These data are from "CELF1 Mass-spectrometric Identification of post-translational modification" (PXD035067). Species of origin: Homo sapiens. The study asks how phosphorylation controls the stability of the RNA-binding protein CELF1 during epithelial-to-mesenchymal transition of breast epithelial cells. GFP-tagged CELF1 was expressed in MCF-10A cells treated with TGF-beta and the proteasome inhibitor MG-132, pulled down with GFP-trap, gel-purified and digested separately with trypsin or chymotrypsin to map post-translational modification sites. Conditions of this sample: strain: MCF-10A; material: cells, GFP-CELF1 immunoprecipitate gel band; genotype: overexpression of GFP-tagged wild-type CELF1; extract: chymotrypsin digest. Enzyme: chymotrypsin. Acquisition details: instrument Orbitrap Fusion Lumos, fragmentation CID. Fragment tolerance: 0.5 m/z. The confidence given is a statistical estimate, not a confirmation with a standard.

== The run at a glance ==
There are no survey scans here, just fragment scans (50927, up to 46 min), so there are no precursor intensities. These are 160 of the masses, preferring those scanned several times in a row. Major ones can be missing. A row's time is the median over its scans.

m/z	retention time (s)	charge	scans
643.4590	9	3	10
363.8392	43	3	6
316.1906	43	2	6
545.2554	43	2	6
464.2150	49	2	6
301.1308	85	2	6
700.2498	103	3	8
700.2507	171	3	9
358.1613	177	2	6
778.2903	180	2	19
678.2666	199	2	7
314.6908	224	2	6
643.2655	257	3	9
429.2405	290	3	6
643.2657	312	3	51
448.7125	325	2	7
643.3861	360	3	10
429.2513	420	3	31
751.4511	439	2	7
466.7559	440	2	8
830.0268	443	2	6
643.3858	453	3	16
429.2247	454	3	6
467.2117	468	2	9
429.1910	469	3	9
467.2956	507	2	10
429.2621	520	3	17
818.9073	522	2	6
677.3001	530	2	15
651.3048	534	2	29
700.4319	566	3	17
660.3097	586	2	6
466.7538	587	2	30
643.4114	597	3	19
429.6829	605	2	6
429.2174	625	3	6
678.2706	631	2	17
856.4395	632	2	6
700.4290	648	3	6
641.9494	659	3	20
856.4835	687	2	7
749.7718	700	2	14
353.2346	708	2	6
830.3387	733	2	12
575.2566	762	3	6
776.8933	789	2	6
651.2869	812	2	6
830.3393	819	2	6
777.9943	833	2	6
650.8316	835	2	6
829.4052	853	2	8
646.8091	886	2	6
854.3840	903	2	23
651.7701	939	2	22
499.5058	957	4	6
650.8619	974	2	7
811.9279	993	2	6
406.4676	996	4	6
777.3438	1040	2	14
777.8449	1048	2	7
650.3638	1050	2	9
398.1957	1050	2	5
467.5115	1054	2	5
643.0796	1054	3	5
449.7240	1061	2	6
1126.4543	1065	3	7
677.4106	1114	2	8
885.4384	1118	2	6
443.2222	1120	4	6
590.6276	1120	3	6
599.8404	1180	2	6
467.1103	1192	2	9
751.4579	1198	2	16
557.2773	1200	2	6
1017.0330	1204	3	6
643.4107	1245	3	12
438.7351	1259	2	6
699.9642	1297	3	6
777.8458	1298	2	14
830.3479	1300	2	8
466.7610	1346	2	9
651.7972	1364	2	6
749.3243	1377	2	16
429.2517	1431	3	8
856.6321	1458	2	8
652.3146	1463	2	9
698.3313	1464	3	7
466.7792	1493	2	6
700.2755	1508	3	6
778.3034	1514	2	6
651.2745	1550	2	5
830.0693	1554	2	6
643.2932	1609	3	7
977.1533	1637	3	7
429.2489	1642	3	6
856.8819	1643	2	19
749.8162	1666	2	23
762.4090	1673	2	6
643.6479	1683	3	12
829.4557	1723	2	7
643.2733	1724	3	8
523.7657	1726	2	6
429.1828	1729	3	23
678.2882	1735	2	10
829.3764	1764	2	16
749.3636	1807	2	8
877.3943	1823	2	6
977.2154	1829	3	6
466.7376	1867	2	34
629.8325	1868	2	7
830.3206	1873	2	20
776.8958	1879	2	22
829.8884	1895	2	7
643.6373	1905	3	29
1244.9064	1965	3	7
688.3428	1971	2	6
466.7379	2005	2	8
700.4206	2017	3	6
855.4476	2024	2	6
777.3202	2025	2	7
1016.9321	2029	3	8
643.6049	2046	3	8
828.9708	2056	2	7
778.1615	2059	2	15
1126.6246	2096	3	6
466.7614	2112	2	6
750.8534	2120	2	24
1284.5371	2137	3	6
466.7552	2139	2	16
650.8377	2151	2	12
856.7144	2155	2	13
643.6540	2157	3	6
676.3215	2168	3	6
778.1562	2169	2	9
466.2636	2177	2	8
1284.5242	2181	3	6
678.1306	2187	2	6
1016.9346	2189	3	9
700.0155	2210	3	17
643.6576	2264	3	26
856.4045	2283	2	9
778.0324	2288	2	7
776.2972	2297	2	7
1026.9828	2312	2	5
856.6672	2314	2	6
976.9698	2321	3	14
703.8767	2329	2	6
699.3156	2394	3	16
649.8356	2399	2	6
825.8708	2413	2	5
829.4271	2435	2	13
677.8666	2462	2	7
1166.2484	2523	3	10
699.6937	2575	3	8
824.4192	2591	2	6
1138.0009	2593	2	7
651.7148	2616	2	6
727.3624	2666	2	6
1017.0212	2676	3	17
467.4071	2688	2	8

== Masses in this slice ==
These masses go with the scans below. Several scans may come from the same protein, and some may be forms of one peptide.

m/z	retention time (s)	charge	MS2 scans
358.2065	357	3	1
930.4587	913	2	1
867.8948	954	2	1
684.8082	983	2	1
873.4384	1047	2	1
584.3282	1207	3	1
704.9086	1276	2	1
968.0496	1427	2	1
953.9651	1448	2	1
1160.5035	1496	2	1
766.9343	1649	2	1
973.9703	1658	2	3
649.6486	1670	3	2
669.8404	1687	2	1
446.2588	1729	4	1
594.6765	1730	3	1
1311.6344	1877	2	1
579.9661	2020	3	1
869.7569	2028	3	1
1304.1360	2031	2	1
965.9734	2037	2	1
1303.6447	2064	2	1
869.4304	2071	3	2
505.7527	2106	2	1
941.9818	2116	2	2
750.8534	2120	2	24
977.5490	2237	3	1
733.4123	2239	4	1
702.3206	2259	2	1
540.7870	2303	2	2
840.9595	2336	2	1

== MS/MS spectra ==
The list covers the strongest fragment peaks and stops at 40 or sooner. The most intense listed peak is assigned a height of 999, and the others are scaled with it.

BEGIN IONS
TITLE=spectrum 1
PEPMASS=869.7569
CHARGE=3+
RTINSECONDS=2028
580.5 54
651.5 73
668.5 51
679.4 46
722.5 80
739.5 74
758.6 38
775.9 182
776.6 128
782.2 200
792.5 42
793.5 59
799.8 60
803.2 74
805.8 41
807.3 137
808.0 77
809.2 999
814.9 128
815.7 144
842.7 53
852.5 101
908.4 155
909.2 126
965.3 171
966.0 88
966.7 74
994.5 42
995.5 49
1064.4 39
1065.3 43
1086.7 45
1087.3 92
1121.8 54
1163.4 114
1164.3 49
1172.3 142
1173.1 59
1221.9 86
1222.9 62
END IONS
Assignment: TDTERLIGDAAKN(+0.98)QVAMNPTNTVF
ID confidence: 35%
Competing matches: TDTERLIGDAAKNQVAMNPTN(+0.98)TVF, probability 20%; TDTERLIGDAAKNQ(+0.98)VAMNPTNTVF, probability 15%; TDTERLIGDAAKNQVAMN(+0.98)PTNTVF, probability 5%
From: Heat shock cognate 71 kDa protein (HSPA8, P11142), if the peptide is right
Labelled peaks under the best match:
  792.5 y7
  994.5 y9
  807.3 b15^2
  908.4 b17^2
  965.3 b18^2
  1064.4 b20^2
  1121.8 b21^2
  1172.3 b22^2
  1221.9 b23^2
  814.9 b23^3
  852.5 y16-18^2
  809.2 b23-17^3 or b23-18^3

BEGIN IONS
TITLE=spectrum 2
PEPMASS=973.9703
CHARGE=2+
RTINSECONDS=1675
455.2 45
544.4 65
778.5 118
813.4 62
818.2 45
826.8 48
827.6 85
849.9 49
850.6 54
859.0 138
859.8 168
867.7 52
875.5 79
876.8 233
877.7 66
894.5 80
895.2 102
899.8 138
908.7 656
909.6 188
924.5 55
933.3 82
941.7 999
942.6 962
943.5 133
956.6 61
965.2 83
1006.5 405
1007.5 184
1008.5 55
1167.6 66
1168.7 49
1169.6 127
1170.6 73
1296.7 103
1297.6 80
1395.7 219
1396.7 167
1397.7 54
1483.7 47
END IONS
Assignment: KGETKSFYPEEVSSM(+15.99)VL
ID confidence: 99%
From: Heat shock cognate 71 kDa protein (HSPA8, P11142)
Labelled peaks:
  1006.5 y9
  1169.6 y10
  544.4 b5
  778.5 b7
  1167.6 b10
  1296.7 b11
  1395.7 b12
  859.0 b15^2
  908.7 b16^2
  924.5 b8-17
  965.2 precursor-18^2
  1007.5 y9 isotope
  1168.7 b10 isotope
  1170.6 y10 isotope
  1297.6 b11 isotope
  1396.7 b12 isotope

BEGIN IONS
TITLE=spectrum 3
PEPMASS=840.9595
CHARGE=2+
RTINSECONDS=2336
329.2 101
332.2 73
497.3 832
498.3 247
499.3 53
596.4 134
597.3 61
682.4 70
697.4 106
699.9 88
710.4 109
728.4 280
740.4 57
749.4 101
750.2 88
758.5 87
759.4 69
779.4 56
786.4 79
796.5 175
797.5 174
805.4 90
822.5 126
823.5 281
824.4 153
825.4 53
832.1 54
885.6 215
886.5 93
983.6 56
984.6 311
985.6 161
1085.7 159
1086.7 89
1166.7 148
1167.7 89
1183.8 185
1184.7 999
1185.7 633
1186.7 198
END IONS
Assignment: LGKTVTN(+0.98)AVVTVPAYF
ID confidence: 90%
From: Heat shock cognate 71 kDa protein (HSPA8, P11142)
Labelled peaks:
  329.2 y2
  497.3 y4
  596.4 y5
  796.5 y7
  786.4 b8
  885.6 b9
  984.6 b10
  1085.7 b11
  1184.7 b12
  779.4 y7-17
  1166.7 b12-18
  697.4 y6 or b7-18
  758.5 a8 or b15^2
  832.1 precursor-18^2
  498.3 y4 isotope
  597.3 y5 isotope
  886.5 b9 isotope
  985.6 b10 isotope
  1086.7 b11 isotope
  1185.7 b12 isotope

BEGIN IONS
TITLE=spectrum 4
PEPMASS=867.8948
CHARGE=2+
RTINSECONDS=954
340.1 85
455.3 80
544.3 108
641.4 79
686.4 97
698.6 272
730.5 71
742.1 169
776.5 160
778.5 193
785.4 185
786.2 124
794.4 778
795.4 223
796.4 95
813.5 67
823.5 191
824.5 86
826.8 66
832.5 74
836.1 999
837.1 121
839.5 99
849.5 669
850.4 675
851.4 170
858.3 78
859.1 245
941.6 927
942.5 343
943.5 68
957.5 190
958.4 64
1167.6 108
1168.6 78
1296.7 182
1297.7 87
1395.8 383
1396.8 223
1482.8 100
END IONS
Compared with scan 2, this peptide measures about 212.15 Da lighter. Shared peaks include that scan's b5, b7, b10, b11 and b12. Shifted by that mass: scan 2's y9 to 794.4 (y7 here), y10 to 957.5 (y8 here).
Assignment: KGETKSFYPEEVSSM(+15.99)
ID confidence: 99%
From: Heat shock cognate 71 kDa protein (HSPA8, P11142)
Labelled peaks:
  340.1 y3
  794.4 y7
  957.5 y8
  544.3 b5
  778.5 b7
  941.6 b8
  1167.6 b10
  1296.7 b11
  1395.8 b12
  698.6 b12^2
  1482.8 b13
  742.1 b13^2
  785.4 b14^2
  859.1 precursor-18^2
  795.4 y7 isotope
  942.5 b8 isotope
  958.4 y8 isotope
  1168.6 b10 isotope
  1297.7 b11 isotope
  1396.8 b12 isotope

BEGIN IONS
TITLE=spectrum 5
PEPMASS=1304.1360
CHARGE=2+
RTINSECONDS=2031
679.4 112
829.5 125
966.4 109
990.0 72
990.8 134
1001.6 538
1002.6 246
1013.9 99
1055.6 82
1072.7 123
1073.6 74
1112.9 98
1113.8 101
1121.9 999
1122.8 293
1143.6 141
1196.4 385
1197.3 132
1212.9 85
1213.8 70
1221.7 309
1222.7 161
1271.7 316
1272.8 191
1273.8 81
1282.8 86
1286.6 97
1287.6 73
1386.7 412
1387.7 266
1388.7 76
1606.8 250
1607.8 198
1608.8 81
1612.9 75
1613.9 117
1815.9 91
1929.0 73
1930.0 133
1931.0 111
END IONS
Assignment: TDTERLIGDAAKN(+0.98)QVAMNPTNTVF
ID confidence: 40%
Competing matches: TDTERLIGDAAKNQVAMNPTN(+0.98)TVF, probability 30%; TDTERLIGDAAKNQ(+0.98)VAMNPTNTVF, probability 10%; TDTERLIGDAAKNQVAMN(+0.98)PTNTVF, probability 10%
From: Heat shock cognate 71 kDa protein (HSPA8, P11142)
Labelled peaks under the best match:
  1221.7 y11
  1606.8 y15
  1196.4 y22^2
  829.5 b7
  1001.6 b9
  1072.7 b10
  1143.6 b11
  1271.7 b12
  1386.7 b13
  1613.9 b15
  1815.9 b17
  1930.0 b18
  1121.9 b21^2
  1055.6 b10-17
  1002.6 b9 isotope
  1073.6 b10 isotope
  1222.7 y11 isotope
  1272.8 b12 isotope
  1387.7 b13 isotope
  1607.8 y15 isotope
  1931.0 b18 isotope

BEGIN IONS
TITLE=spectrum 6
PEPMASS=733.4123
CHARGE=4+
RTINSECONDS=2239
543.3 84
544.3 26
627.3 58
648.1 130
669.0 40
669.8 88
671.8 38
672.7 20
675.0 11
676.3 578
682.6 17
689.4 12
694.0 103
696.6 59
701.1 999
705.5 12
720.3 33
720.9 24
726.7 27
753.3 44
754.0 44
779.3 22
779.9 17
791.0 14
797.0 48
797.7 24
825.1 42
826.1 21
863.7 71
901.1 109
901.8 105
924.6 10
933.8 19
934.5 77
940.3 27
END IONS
Assignment: RGTLDPVEKALRDAKLDKSQIHDIVL
ID confidence: 90%
From: Heat shock cognate 71 kDa protein (HSPA8, P11142)
Labelled peaks:
  543.3 b5
  669.8 b18^3
  901.1 b24^3 or y24-17^3
  544.3 b5 isotope

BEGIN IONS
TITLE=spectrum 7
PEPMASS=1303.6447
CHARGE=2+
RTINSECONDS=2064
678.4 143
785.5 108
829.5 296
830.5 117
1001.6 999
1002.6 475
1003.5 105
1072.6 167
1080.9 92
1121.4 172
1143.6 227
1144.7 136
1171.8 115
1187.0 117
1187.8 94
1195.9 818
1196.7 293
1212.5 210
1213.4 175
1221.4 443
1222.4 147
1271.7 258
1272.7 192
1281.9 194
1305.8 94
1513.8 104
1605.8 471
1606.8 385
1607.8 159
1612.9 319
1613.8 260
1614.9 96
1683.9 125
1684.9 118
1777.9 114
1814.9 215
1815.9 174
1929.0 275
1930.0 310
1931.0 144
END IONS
Assignment: TDTERLIGDAAKNQVAMNPTNTVF
ID confidence: 99%
From: Heat shock cognate 71 kDa protein (HSPA8, P11142)
Labelled peaks:
  678.4 y6
  1605.8 y15
  1777.9 y17
  1080.9 y20^2
  1195.9 y22^2
  829.5 b7
  1001.6 b9
  1072.6 b10
  1143.6 b11
  1271.7 b12
  1513.8 b14
  1612.9 b15
  1683.9 b16
  1814.9 b17
  1929.0 b18
  1171.8 b22^2
  1221.4 y11 or b23^2
  830.5 b7 isotope
  1002.6 b9 isotope
  1144.7 b11 isotope
  1272.7 b12 isotope
  1606.8 y15 isotope
  1613.8 b15 isotope
  1684.9 b16 isotope
  1815.9 b17 isotope
  1930.0 b18 isotope

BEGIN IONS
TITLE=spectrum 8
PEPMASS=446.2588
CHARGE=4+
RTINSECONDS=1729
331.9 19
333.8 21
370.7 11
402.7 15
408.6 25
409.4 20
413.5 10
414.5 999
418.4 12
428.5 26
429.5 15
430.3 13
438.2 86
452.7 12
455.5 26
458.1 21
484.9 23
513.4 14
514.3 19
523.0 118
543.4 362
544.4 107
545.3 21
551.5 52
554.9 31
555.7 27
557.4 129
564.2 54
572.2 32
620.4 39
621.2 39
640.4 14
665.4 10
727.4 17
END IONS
Assignment: RGTLDPVEKALRDAKL
ID confidence: 90%
From: Heat shock cognate 71 kDa protein (HSPA8, P11142)
Labelled peaks:
  620.4 y11^2
  543.4 b5
  544.4 b5 isotope

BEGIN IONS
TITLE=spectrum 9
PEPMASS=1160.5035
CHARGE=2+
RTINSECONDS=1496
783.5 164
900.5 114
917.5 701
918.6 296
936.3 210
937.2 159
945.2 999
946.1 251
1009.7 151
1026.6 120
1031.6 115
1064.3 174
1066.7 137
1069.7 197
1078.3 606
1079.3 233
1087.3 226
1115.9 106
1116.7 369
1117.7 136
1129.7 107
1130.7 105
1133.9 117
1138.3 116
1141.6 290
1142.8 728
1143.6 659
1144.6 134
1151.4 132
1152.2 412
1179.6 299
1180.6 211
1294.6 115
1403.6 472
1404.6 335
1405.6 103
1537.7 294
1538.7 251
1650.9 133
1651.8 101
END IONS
Assignment: STAGDTHLGGEDFDNRMVNHF
ID confidence: 99%
From: Heat shock cognate 71 kDa protein (HSPA8, P11142)
Labelled peaks:
  917.5 y7
  1179.6 y9
  1294.6 y10
  1537.7 y13
  1650.9 y14
  945.2 y16^2
  1066.7 y19^2
  783.5 b8
  1026.6 b11
  1141.6 b12
  1403.6 b14
  1009.7 b19^2
  1078.3 b20^2
  900.5 y7-17
  1151.4 precursor-18^2
  918.6 y7 isotope
  1180.6 y9 isotope
  1404.6 b14 isotope
  1538.7 y13 isotope
  1651.8 y14 isotope

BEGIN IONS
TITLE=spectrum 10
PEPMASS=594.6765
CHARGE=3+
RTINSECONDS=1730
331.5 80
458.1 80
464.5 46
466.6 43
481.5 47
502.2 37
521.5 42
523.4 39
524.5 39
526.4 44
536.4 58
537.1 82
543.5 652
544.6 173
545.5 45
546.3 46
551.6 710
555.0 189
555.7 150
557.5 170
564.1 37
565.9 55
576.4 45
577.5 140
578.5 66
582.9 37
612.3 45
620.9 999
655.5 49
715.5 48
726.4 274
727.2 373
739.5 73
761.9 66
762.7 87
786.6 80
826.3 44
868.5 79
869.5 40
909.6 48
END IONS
Assignment: RGTLDPVEKALRDAKL
ID confidence: 99%
From: Heat shock cognate 71 kDa protein (HSPA8, P11142)
Labelled peaks:
  715.5 y6
  786.6 y7
  458.1 y8^2
  543.5 b5
  739.5 b7
  868.5 b8
  726.4 b13^2
  761.9 b14^2
  826.3 b15^2
  544.6 b5 isotope
  869.5 b8 isotope

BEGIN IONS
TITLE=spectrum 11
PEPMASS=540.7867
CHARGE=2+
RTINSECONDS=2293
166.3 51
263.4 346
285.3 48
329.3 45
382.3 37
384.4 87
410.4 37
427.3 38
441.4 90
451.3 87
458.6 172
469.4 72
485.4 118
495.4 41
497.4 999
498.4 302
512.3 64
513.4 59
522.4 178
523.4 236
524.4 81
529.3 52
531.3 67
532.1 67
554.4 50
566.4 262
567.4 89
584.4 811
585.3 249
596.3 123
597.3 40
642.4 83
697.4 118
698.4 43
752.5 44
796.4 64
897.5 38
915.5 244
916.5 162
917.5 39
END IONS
Against scan 3, this peptide measures about 600.35 Da lighter. The peaks in common include that scan's y2, y4, y5 and y7. Shifted by that mass: scan 3's b9 to 285.3 (b3 here), b10 to 384.4 (b4 here), b11 to 485.4 (b5 here), b12 to 584.4 (b6 here).
Assignment: NAVVTVPAYF
ID confidence: 99%
From: Heat shock cognate 71 kDa protein (HSPA8, P11142)
Labelled peaks:
  166.3 y1
  329.3 y2
  497.4 y4
  596.3 y5
  697.4 y6
  796.4 y7
  285.3 b3
  384.4 b4
  485.4 b5
  584.4 b6
  752.5 b8
  915.5 b9
  382.3 y3-18
  566.4 b6-18
  897.5 b9-18
  498.4 y4 isotope
  585.3 b6 isotope
  597.3 y5 isotope
  698.4 y6 isotope
  916.5 b9 isotope

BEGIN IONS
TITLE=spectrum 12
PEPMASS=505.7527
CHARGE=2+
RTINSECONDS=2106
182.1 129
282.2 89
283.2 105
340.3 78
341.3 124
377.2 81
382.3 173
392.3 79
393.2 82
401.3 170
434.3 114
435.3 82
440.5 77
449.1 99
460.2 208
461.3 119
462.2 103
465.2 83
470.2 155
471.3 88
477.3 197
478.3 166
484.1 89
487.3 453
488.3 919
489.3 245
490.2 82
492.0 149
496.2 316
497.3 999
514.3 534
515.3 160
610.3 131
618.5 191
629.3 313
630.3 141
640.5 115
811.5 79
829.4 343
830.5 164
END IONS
Assignment: ASIEIDSLY
ID confidence: 99%
From: Heat shock cognate 71 kDa protein (HSPA8, P11142) (or a close relative)
Labelled peaks:
  182.1 y1
  382.3 y3
  497.3 y4
  610.3 y5
  401.3 b4
  514.3 b5
  629.3 b6
  829.4 b8
  811.5 b8-18
  515.3 b5 isotope
  630.3 b6 isotope
  830.5 b8 isotope

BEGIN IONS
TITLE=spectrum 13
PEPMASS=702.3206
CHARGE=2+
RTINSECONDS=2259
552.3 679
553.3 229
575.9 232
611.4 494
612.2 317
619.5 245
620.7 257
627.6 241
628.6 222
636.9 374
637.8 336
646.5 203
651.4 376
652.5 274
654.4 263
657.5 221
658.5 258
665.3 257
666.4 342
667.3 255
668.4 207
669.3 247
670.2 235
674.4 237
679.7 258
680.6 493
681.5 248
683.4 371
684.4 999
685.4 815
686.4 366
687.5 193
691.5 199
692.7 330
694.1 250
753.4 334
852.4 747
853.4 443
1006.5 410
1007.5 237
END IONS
Assignment: SFYPEEVSSM(+15.99)VL
ID confidence: 45%
From: Heat shock cognate 71 kDa protein (HSPA8, P11142), if the peptide is right
Labelled peaks:
  552.3 y5
  651.4 y6
  1006.5 y9
  753.4 b6
  852.4 b7
  553.3 y5 isotope
  853.4 b7 isotope
  1007.5 y9 isotope

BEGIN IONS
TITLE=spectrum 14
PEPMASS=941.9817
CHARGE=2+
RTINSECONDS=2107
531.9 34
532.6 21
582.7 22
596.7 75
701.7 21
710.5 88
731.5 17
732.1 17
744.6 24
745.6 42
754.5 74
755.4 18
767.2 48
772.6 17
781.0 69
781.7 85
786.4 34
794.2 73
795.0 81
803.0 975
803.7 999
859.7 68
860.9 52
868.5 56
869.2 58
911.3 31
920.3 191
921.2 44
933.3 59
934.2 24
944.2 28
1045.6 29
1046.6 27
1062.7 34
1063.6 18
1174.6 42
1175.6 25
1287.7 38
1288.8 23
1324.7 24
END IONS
Assignment: TSITRARFEELNADLF
ID confidence: 99%
From: Heat shock cognate 71 kDa protein (HSPA8, P11142) (or a close relative)
Labelled peaks:
  1324.7 y11
  786.4 b7
  1062.7 b9
  803.0 b14^2
  1045.6 b9-17
  1174.6 b10-17
  1287.7 b11-17
  1063.6 b9 isotope
  1175.6 b10-17 isotope
  1288.8 b11-17 isotope

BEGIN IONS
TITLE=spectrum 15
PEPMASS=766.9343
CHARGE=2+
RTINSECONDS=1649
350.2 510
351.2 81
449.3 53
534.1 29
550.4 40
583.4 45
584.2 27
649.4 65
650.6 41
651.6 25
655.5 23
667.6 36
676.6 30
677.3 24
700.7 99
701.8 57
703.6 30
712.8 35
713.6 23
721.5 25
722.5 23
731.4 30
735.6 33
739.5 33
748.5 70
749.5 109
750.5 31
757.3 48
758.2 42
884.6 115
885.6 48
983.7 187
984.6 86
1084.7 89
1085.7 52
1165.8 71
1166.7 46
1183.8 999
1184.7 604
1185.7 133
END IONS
Assignment: LGKTVTNAVVTVPAY
ID confidence: 90%
From: Heat shock cognate 71 kDa protein (HSPA8, P11142)
Labelled peaks:
  350.2 y3
  449.3 y4
  550.4 y5
  649.4 y6
  748.5 y7
  884.6 b9
  983.7 b10
  1084.7 b11
  1183.8 b12
  583.4 b6-17
  1165.8 b12-18
  351.2 y3 isotope
  885.6 b9 isotope
  984.6 b10 isotope
  1085.7 b11 isotope
  1184.7 b12 isotope

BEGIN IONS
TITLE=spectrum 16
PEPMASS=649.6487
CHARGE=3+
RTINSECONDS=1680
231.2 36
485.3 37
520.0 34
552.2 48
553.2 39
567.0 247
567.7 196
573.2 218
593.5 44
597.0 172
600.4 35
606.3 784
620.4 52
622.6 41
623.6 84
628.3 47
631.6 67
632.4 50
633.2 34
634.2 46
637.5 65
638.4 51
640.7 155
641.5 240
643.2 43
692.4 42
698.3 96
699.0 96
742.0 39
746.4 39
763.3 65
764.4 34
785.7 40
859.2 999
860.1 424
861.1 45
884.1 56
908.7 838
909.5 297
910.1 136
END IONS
Compared with scan 4, the neutral mass is about 212.15 Da heavier. Shared peaks include scan 4's b12^2 and b13^2. Shifted by that mass: that scan's y3 to 552.2 (y5 here).
Assignment: KGETKSFYPEEVSSM(+15.99)VL
ID confidence: 99%
From: Heat shock cognate 71 kDa protein (HSPA8, P11142)
Labelled peaks:
  231.2 y2
  552.2 y5
  910.1 y16^2
  520.0 b9^2
  698.3 b12^2
  742.0 b13^2
  859.2 b15^2
  573.2 b15^3
  908.7 b16^2
  606.3 b16^3

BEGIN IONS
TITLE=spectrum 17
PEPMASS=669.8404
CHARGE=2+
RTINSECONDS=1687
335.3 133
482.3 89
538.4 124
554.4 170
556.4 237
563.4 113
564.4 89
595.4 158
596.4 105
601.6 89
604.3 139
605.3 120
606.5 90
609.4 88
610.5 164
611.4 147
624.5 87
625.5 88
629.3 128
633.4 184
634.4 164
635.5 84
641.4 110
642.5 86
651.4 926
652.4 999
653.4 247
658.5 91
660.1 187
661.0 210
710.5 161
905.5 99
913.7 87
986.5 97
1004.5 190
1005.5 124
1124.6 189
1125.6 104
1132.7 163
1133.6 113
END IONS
Assignment: TIEDGIFEVKST
ID confidence: 99%
From: Heat shock cognate 71 kDa protein (HSPA8, P11142) (or a close relative)
Labelled peaks:
  335.3 y3
  563.4 y5
  710.5 y6
  1124.6 y10
  629.3 b6
  905.5 b8
  1004.5 b9
  1132.7 b10
  986.5 b9-18
  610.5 b11^2 or y11-18^2
  661.0 precursor-18^2
  1005.5 b9 isotope
  1125.6 y10 isotope
  1133.6 b10 isotope

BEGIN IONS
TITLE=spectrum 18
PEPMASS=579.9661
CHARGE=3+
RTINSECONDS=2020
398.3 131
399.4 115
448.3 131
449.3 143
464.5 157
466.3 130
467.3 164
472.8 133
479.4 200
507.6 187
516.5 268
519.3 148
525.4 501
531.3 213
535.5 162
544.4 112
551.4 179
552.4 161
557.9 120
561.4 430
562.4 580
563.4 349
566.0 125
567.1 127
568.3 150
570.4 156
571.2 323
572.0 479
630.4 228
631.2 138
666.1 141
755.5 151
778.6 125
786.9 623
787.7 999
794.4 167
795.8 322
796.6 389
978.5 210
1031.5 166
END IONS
Assignment: GFLRDNQLSEVANKF
ID confidence: 90%
From: Nucleolar and coiled-body phosphoprotein 1 (NOLC1, Q14978)
Labelled peaks:
  479.4 y4
  794.4 y7
  472.8 b8^2
  1031.5 b9
  516.5 b9^2
  630.4 b11^2
  666.1 b12^2
  786.9 b14^2
  525.4 b14^3
  572.0 b10-18^2

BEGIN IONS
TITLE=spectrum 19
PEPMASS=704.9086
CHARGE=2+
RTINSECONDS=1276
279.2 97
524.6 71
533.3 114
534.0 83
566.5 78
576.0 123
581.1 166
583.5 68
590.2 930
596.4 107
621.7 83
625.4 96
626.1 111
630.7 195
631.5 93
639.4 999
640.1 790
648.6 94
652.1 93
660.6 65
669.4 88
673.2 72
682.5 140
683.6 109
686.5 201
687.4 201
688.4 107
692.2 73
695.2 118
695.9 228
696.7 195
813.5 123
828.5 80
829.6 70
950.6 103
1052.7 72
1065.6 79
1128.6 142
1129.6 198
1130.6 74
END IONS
Assignment: KLDKSQIHDIVL
ID confidence: 98%
From: Heat shock cognate 71 kDa protein (HSPA8, P11142)
Labelled peaks:
  596.4 y5
  1052.7 y9
  813.5 b7
  950.6 b8
  1065.6 b9
  533.3 b9^2
  590.2 b10^2
  639.4 b11^2
  682.5 b6-18
  695.9 precursor-18^2

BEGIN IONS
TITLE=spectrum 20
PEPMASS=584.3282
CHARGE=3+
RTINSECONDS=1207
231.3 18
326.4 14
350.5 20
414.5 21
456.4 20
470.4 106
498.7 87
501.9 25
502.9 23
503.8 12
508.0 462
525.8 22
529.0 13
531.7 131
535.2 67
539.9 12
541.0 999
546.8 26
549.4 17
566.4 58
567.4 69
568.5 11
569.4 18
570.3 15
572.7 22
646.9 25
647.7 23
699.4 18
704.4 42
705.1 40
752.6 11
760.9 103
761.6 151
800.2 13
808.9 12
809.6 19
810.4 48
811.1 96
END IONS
Assignment: none found

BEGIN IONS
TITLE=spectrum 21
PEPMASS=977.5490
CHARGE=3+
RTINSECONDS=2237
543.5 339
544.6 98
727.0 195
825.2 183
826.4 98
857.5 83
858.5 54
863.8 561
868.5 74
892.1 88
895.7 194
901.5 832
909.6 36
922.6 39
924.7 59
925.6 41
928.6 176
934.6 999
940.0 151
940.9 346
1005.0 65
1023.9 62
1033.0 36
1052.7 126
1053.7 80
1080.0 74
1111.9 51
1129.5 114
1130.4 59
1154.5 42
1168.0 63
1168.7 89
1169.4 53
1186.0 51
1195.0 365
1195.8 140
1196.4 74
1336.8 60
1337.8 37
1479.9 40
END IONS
Assignment: RGTLDPVEKALRDAKLDKSQIHDIVL
ID confidence: 90%
From: Heat shock cognate 71 kDa protein (HSPA8, P11142)
Labelled peaks:
  924.7 y8
  1052.7 y9
  1479.9 y13
  1195.0 y21^2
  543.5 b5
  868.5 b8
  1336.8 b12
  940.0 b17^2
  1111.9 b20^2
  825.2 b22^3
  1186.0 y21-18^2
  544.6 b5 isotope
  925.6 y8 isotope
  1053.7 y9 isotope
  1337.8 b12 isotope

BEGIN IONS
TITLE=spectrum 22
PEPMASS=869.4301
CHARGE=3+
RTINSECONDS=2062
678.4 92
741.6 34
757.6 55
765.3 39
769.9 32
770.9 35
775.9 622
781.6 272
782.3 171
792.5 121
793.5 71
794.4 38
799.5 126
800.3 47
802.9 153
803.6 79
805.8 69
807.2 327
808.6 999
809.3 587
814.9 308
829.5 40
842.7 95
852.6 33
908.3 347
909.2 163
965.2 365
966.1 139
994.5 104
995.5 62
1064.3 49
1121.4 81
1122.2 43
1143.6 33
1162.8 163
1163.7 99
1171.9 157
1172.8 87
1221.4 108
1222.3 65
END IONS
Same neutral mass as scan 7, at another charge and at about the same time. Shared peaks include scan 7's b7, b11, b22^2 and y6.
Assignment: TDTERLIGDAAKNQVAMNPTNTVF
ID confidence: 99%
From: Heat shock cognate 71 kDa protein (HSPA8, P11142)
Labelled peaks:
  678.4 y6
  792.5 y7
  994.5 y9
  829.5 b7
  1143.6 b11
  757.6 b14^2
  807.2 b15^2
  842.7 b16^2
  908.3 b17^2
  965.2 b18^2
  1064.3 b20^2
  1121.4 b21^2
  1171.9 b22^2
  781.6 b22^3
  1221.4 b23^2
  814.9 b23^3
  1162.8 b22-18^2
  793.5 y7 isotope
  995.5 y9 isotope

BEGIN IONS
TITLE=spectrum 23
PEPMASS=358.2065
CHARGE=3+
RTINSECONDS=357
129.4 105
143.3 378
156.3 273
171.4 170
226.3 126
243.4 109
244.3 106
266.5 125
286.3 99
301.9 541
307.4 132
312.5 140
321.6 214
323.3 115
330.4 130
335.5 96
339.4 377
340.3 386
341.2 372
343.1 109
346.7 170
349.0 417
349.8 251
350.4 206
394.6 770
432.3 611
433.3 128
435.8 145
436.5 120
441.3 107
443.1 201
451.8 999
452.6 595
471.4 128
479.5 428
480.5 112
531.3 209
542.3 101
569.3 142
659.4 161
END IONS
Assignment: GLDKKVGAER
ID confidence: 99%
From: Heat shock cognate 71 kDa protein (HSPA8, P11142)
Labelled peaks:
  432.3 y4
  531.3 y5
  266.5 y5^2
  659.4 y6
  330.4 y6^2
  394.6 y7^2
  451.8 y8^2
  301.9 y8^3
  339.4 y9^3
  171.4 b2
  286.3 b3
  542.3 b5
  312.5 b6-18^2
  143.3 a2
  321.6 b6^2 or y6-18^2
  433.3 y4 isotope

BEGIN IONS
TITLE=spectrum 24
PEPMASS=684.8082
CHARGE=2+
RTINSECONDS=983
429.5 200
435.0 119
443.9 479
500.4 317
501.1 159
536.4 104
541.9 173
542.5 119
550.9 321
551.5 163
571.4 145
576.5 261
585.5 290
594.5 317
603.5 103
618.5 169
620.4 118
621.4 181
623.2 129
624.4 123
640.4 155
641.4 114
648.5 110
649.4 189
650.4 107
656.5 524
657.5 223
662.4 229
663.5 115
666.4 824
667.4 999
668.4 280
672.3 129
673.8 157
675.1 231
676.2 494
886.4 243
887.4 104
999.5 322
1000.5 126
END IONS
Assignment: NRDFESHITSY
ID confidence: 99%
From: Eukaryotic translation initiation factor 3 subunit C-like protein (EIF3CL, B5ME19) (or a close relative)
Labelled peaks:
  620.4 y5
  662.4 b5
  886.4 b7
  443.9 b7^2
  999.5 b8
  500.4 b8^2
  550.9 b9^2
  594.5 b10^2
  676.2 precursor-18^2
  663.5 b5 isotope
  887.4 b7 isotope
  1000.5 b8 isotope

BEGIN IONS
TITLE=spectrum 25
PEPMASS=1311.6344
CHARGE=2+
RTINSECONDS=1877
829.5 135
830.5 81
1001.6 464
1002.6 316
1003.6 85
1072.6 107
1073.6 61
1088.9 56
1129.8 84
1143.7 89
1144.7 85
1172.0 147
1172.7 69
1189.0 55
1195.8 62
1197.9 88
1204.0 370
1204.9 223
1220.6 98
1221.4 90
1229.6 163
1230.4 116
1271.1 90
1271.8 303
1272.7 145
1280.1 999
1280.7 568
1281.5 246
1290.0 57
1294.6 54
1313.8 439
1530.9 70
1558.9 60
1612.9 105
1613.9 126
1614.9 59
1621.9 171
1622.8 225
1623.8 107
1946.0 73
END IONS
Relative to scan 7, the neutral mass is about 15.98 Da heavier. Shared peaks include that scan's b7, b9, b10, b11, b12 and b15. Moved by the same mass, divided by the ion's charge: that scan's y15 to 1621.9, y20^2 to 1088.9, y22^2 to 1204.0.
Assignment: TDTERLIGDAAKNQVAM(+15.99)NPTNTVF
ID confidence: 90%
From: Heat shock cognate 71 kDa protein (HSPA8, P11142)
Labelled peaks:
  1621.9 y15
  1088.9 y20^2
  1204.0 y22^2
  829.5 b7
  1001.6 b9
  1072.6 b10
  1143.7 b11
  1271.8 b12
  1612.9 b15
  830.5 b7 isotope
  1002.6 b9 isotope
  1073.6 b10 isotope
  1272.7 b12 isotope
  1613.9 b15 isotope

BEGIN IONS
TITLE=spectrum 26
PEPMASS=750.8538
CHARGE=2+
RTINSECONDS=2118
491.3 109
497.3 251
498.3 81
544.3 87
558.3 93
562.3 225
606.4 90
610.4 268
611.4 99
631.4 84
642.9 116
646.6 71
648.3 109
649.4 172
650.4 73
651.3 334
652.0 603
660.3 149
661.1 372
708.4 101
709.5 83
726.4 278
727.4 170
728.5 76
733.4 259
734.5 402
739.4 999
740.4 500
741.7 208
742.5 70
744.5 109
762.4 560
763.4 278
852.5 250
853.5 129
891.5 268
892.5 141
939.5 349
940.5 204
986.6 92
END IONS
Against scan 12, this peptide measures about 490.20 Da heavier. Shared peaks include scan 12's y4 and y5. Moved by the same mass: scan 12's b4 to 891.5 (b9 here).
Assignment: SSSTQASIEIDSLY
ID confidence: 90%
From: Heat shock cognate 71 kDa protein (HSPA8, P11142) (or a close relative)
Labelled peaks:
  497.3 y4
  610.4 y5
  739.4 y6
  852.5 y7
  939.5 y8
  491.3 b5
  562.3 b6
  649.4 b7
  762.4 b8
  891.5 b9
  544.3 b6-18
  631.4 b7-18
  744.5 b8-18
  986.6 b10-18
  498.3 y4 isotope
  611.4 y5 isotope
  650.4 b7 isotope
  740.4 y6 isotope
  763.4 b8 isotope
  853.5 y7 isotope
  892.5 b9 isotope
  940.5 y8 isotope

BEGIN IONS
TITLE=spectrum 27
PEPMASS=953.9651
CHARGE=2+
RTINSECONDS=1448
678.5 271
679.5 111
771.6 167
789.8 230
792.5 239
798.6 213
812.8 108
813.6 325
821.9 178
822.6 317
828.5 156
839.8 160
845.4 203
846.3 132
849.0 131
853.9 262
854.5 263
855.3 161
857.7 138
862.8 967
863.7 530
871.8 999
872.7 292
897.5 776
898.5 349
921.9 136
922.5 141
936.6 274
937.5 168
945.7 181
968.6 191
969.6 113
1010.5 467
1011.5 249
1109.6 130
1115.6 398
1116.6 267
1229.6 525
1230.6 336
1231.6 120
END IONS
Relative to scan 22, the neutral mass is about 699.35 Da lighter. Shared peaks include scan 22's y6 and y7. Moved by the same mass, divided by the ion's charge: scan 22's b21^2 to 771.6 (b15^2 here), b23^2 to 871.8 (b17^2 here).
Assignment: IGDAAKNQVAM(+15.99)NPTNTVF
ID confidence: 90%
From: Heat shock cognate 71 kDa protein (HSPA8, P11142)
Labelled peaks:
  678.5 y6
  792.5 y7
  1010.5 y9
  1109.6 y10
  798.6 b8
  897.5 b9
  968.6 b10
  1115.6 b11
  1229.6 b12
  771.6 b15^2
  871.8 b17^2
  679.5 y6 isotope
  898.5 b9 isotope
  969.6 b10 isotope
  1011.5 y9 isotope
  1116.6 b11 isotope
  1230.6 b12 isotope

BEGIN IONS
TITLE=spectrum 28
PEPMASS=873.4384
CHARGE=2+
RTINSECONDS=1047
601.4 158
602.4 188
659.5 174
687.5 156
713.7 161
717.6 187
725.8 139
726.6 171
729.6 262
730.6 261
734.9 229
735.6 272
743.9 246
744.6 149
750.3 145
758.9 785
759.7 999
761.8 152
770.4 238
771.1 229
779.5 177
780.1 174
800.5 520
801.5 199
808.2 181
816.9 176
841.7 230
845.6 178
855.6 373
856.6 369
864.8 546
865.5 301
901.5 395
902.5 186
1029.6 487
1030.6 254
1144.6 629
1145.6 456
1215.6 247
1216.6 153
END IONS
Assignment: NDSQRQATKDAGTIAGL
ID confidence: 99%
From: Heat shock cognate 71 kDa protein (HSPA8, P11142)
Labelled peaks:
  602.4 y7
  717.6 y8
  845.6 y9
  758.9 y15^2
  601.4 b5
  800.5 b7
  901.5 b8
  1029.6 b9
  1144.6 b10
  1215.6 b11
  687.5 b13^2
  864.8 precursor-18^2
  801.5 b7 isotope
  902.5 b8 isotope
  1030.6 b9 isotope
  1216.6 b11 isotope

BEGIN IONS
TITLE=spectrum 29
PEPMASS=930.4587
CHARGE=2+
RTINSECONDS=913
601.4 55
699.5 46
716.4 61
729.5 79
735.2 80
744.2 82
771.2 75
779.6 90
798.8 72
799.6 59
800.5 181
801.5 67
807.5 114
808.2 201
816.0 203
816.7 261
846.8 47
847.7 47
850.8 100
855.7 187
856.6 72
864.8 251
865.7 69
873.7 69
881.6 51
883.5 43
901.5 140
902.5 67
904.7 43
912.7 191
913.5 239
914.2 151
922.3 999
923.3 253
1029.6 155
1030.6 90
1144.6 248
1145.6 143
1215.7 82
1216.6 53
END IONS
Relative to scan 28, the neutral mass is about 114.04 Da heavier. Recurring here: that scan's b5, b7, b8, b9, b10 and b11. Moved by the same mass, divided by the ion's charge: that scan's b13^2 to 744.2 (b14^2 here), y7 to 716.4 (y8 here), y15^2 to 816.0 (y16^2 here).
Assignment: NDSQRQATKDAGTIAGLN
ID confidence: 99%
From: Heat shock cognate 71 kDa protein (HSPA8, P11142)
Labelled peaks:
  716.4 y8
  816.0 y16^2
  873.7 y17^2
  601.4 b5
  729.5 b6
  800.5 b7
  901.5 b8
  1029.6 b9
  1144.6 b10
  1215.7 b11
  744.2 b14^2
  779.6 b15^2
  883.5 b8-18
  922.3 precursor-17^2
  801.5 b7 isotope
  902.5 b8 isotope
  1030.6 b9 isotope
  1145.6 b10 isotope
  1216.6 b11 isotope

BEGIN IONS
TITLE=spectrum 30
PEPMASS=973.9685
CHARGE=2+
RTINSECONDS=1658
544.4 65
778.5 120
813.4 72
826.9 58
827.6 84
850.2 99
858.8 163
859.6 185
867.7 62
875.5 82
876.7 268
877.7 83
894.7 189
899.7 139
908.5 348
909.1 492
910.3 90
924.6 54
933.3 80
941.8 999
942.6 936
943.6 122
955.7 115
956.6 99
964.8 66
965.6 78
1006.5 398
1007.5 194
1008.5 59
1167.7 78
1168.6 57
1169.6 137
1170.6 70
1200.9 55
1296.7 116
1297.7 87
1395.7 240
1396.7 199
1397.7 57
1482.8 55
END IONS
Same precursor as scan 2 and at about the same time. Recurring here: scan 2's b7, b10, b11, b12, b15^2, b16^2, y9 and y10.
Assignment: KGETKSFYPEEVSSM(+15.99)VL
ID confidence: 99%
From: Heat shock cognate 71 kDa protein (HSPA8, P11142)
Labelled peaks:
  1006.5 y9
  1169.6 y10
  544.4 b5
  778.5 b7
  1167.7 b10
  1296.7 b11
  1395.7 b12
  1482.8 b13
  858.8 b15^2
  908.5 b16^2
  924.6 b8-17
  1007.5 y9 isotope
  1168.6 b10 isotope
  1170.6 y10 isotope
  1297.7 b11 isotope
  1396.7 b12 isotope

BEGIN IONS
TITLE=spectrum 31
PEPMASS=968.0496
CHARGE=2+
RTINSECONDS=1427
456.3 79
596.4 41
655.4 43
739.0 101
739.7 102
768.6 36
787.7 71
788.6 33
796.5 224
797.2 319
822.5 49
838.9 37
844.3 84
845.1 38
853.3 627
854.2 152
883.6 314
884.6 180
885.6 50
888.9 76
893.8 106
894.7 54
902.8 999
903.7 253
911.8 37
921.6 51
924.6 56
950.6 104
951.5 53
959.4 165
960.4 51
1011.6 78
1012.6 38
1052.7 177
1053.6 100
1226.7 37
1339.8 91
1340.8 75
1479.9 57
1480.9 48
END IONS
Compared with scan 19, the neutral mass is about 526.28 Da heavier. The peaks in common include that scan's y5 and y9. Shifted by that mass, divided by the ion's charge: scan 19's b7 to 1339.8 (b12 here), b9^2 to 796.5 (b14^2 here), b10^2 to 853.3 (b15^2 here), b11^2 to 902.8 (b16^2 here).
Assignment: ALRDAKLDKSQIHDIVL
ID confidence: 99%
From: Heat shock cognate 71 kDa protein (HSPA8, P11142)
Labelled peaks:
  596.4 y5
  924.6 y8
  1052.7 y9
  1479.9 y13
  456.3 b4
  655.4 b6
  768.6 b7
  883.6 b8
  1011.6 b9
  1226.7 b11
  1339.8 b12
  739.0 b13^2
  796.5 b14^2
  853.3 b15^2
  902.8 b16^2
  844.3 b15-18^2
  959.4 precursor-18^2
  884.6 b8 isotope
  1012.6 b9 isotope
  1053.6 y9 isotope
  1340.8 b12 isotope
  1480.9 y13 isotope

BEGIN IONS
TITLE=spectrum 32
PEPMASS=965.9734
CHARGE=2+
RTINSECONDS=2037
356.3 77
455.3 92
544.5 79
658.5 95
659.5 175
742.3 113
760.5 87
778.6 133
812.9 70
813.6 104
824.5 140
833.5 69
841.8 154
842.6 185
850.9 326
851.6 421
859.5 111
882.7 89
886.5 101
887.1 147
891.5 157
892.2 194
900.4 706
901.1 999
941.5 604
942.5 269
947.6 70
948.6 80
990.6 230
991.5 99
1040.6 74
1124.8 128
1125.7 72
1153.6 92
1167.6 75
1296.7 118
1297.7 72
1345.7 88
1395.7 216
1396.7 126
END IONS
Relative to scan 30, the neutral mass is about 15.99 Da lighter. The peaks in common include scan 30's b5, b7, b10, b11 and b12. Shifted by that mass, divided by the ion's charge: scan 30's b15^2 to 850.9, b16^2 to 900.4, y9 to 990.6, y10 to 1153.6.
Assignment: KGETKSFYPEEVSSMVL
ID confidence: 99%
From: Heat shock cognate 71 kDa protein (HSPA8, P11142)
Labelled peaks:
  990.6 y9
  1153.6 y10
  544.5 b5
  778.6 b7
  941.5 b8
  1167.6 b10
  1296.7 b11
  1395.7 b12
  850.9 b15^2
  900.4 b16^2
  760.5 b7-18
  942.5 b8 isotope
  991.5 y9 isotope
  1297.7 b11 isotope
  1396.7 b12 isotope

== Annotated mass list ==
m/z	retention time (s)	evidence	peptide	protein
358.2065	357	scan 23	GLDKKVGAER	HSPA8
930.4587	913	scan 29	NDSQRQATKDAGTIAGLN	HSPA8
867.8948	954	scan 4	KGETKSFYPEEVSSM(+15.99)	HSPA8
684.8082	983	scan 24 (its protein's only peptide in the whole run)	NRDFESHITSY	EIF3CL (or a close relative) (rests on one peptide)
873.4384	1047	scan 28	NDSQRQATKDAGTIAGL	HSPA8
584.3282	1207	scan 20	unassigned	-
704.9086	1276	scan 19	KLDKSQIHDIVL	HSPA8
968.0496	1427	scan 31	ALRDAKLDKSQIHDIVL	HSPA8
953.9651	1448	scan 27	IGDAAKNQVAM(+15.99)NPTNTVF	HSPA8
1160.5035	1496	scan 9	STAGDTHLGGEDFDNRMVNHF	HSPA8
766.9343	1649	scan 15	LGKTVTNAVVTVPAY	HSPA8
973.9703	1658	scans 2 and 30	KGETKSFYPEEVSSM(+15.99)VL	HSPA8
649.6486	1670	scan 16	KGETKSFYPEEVSSM(+15.99)VL	HSPA8
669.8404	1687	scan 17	TIEDGIFEVKST	HSPA8 (or a close relative)
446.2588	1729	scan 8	RGTLDPVEKALRDAKL	HSPA8
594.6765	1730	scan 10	RGTLDPVEKALRDAKL	HSPA8
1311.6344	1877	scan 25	TDTERLIGDAAKNQVAM(+15.99)NPTNTVF	HSPA8
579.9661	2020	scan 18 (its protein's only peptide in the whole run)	GFLRDNQLSEVANKF	NOLC1 (rests on one peptide)
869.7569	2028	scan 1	TDTERLIGDAAKN(+0.98)QVAMNPTNTVF (only a guess)	HSPA8, if the peptide is right
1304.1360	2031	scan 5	TDTERLIGDAAKN(+0.98)QVAMNPTNTVF (site uncertain)	HSPA8
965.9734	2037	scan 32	KGETKSFYPEEVSSMVL	HSPA8
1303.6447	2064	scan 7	TDTERLIGDAAKNQVAMNPTNTVF	HSPA8
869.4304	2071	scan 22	TDTERLIGDAAKNQVAMNPTNTVF	HSPA8
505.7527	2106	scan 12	ASIEIDSLY	HSPA8 (or a close relative)
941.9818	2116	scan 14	TSITRARFEELNADLF	HSPA8 (or a close relative)
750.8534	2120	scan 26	SSSTQASIEIDSLY	HSPA8 (or a close relative)
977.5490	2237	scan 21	RGTLDPVEKALRDAKLDKSQIHDIVL	HSPA8
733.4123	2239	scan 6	RGTLDPVEKALRDAKLDKSQIHDIVL	HSPA8
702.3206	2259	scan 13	SFYPEEVSSM(+15.99)VL (only a guess)	HSPA8, if the peptide is right
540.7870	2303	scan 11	NAVVTVPAYF	HSPA8
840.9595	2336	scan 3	LGKTVTN(+0.98)AVVTVPAYF	HSPA8

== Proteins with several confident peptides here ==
- Scans 2, 3, 4, 5, 6, 7, 8, 9, 10, 11, 12, 14, 15, 16, 17, 19, 21, 22, 23, 25, 26, 27, 28, 29, 30, 31 and 32: 19 peptides of Heat shock cognate 71 kDa protein (HSPA8, P11142). These scans cover residues 45-68, 108-124, 135-168, 184-193, 211-241, 275-288 and 295-336 of its 646 residues. 4 of the peptides could also come from a close relative. Scans 1 and 13 may belong here too.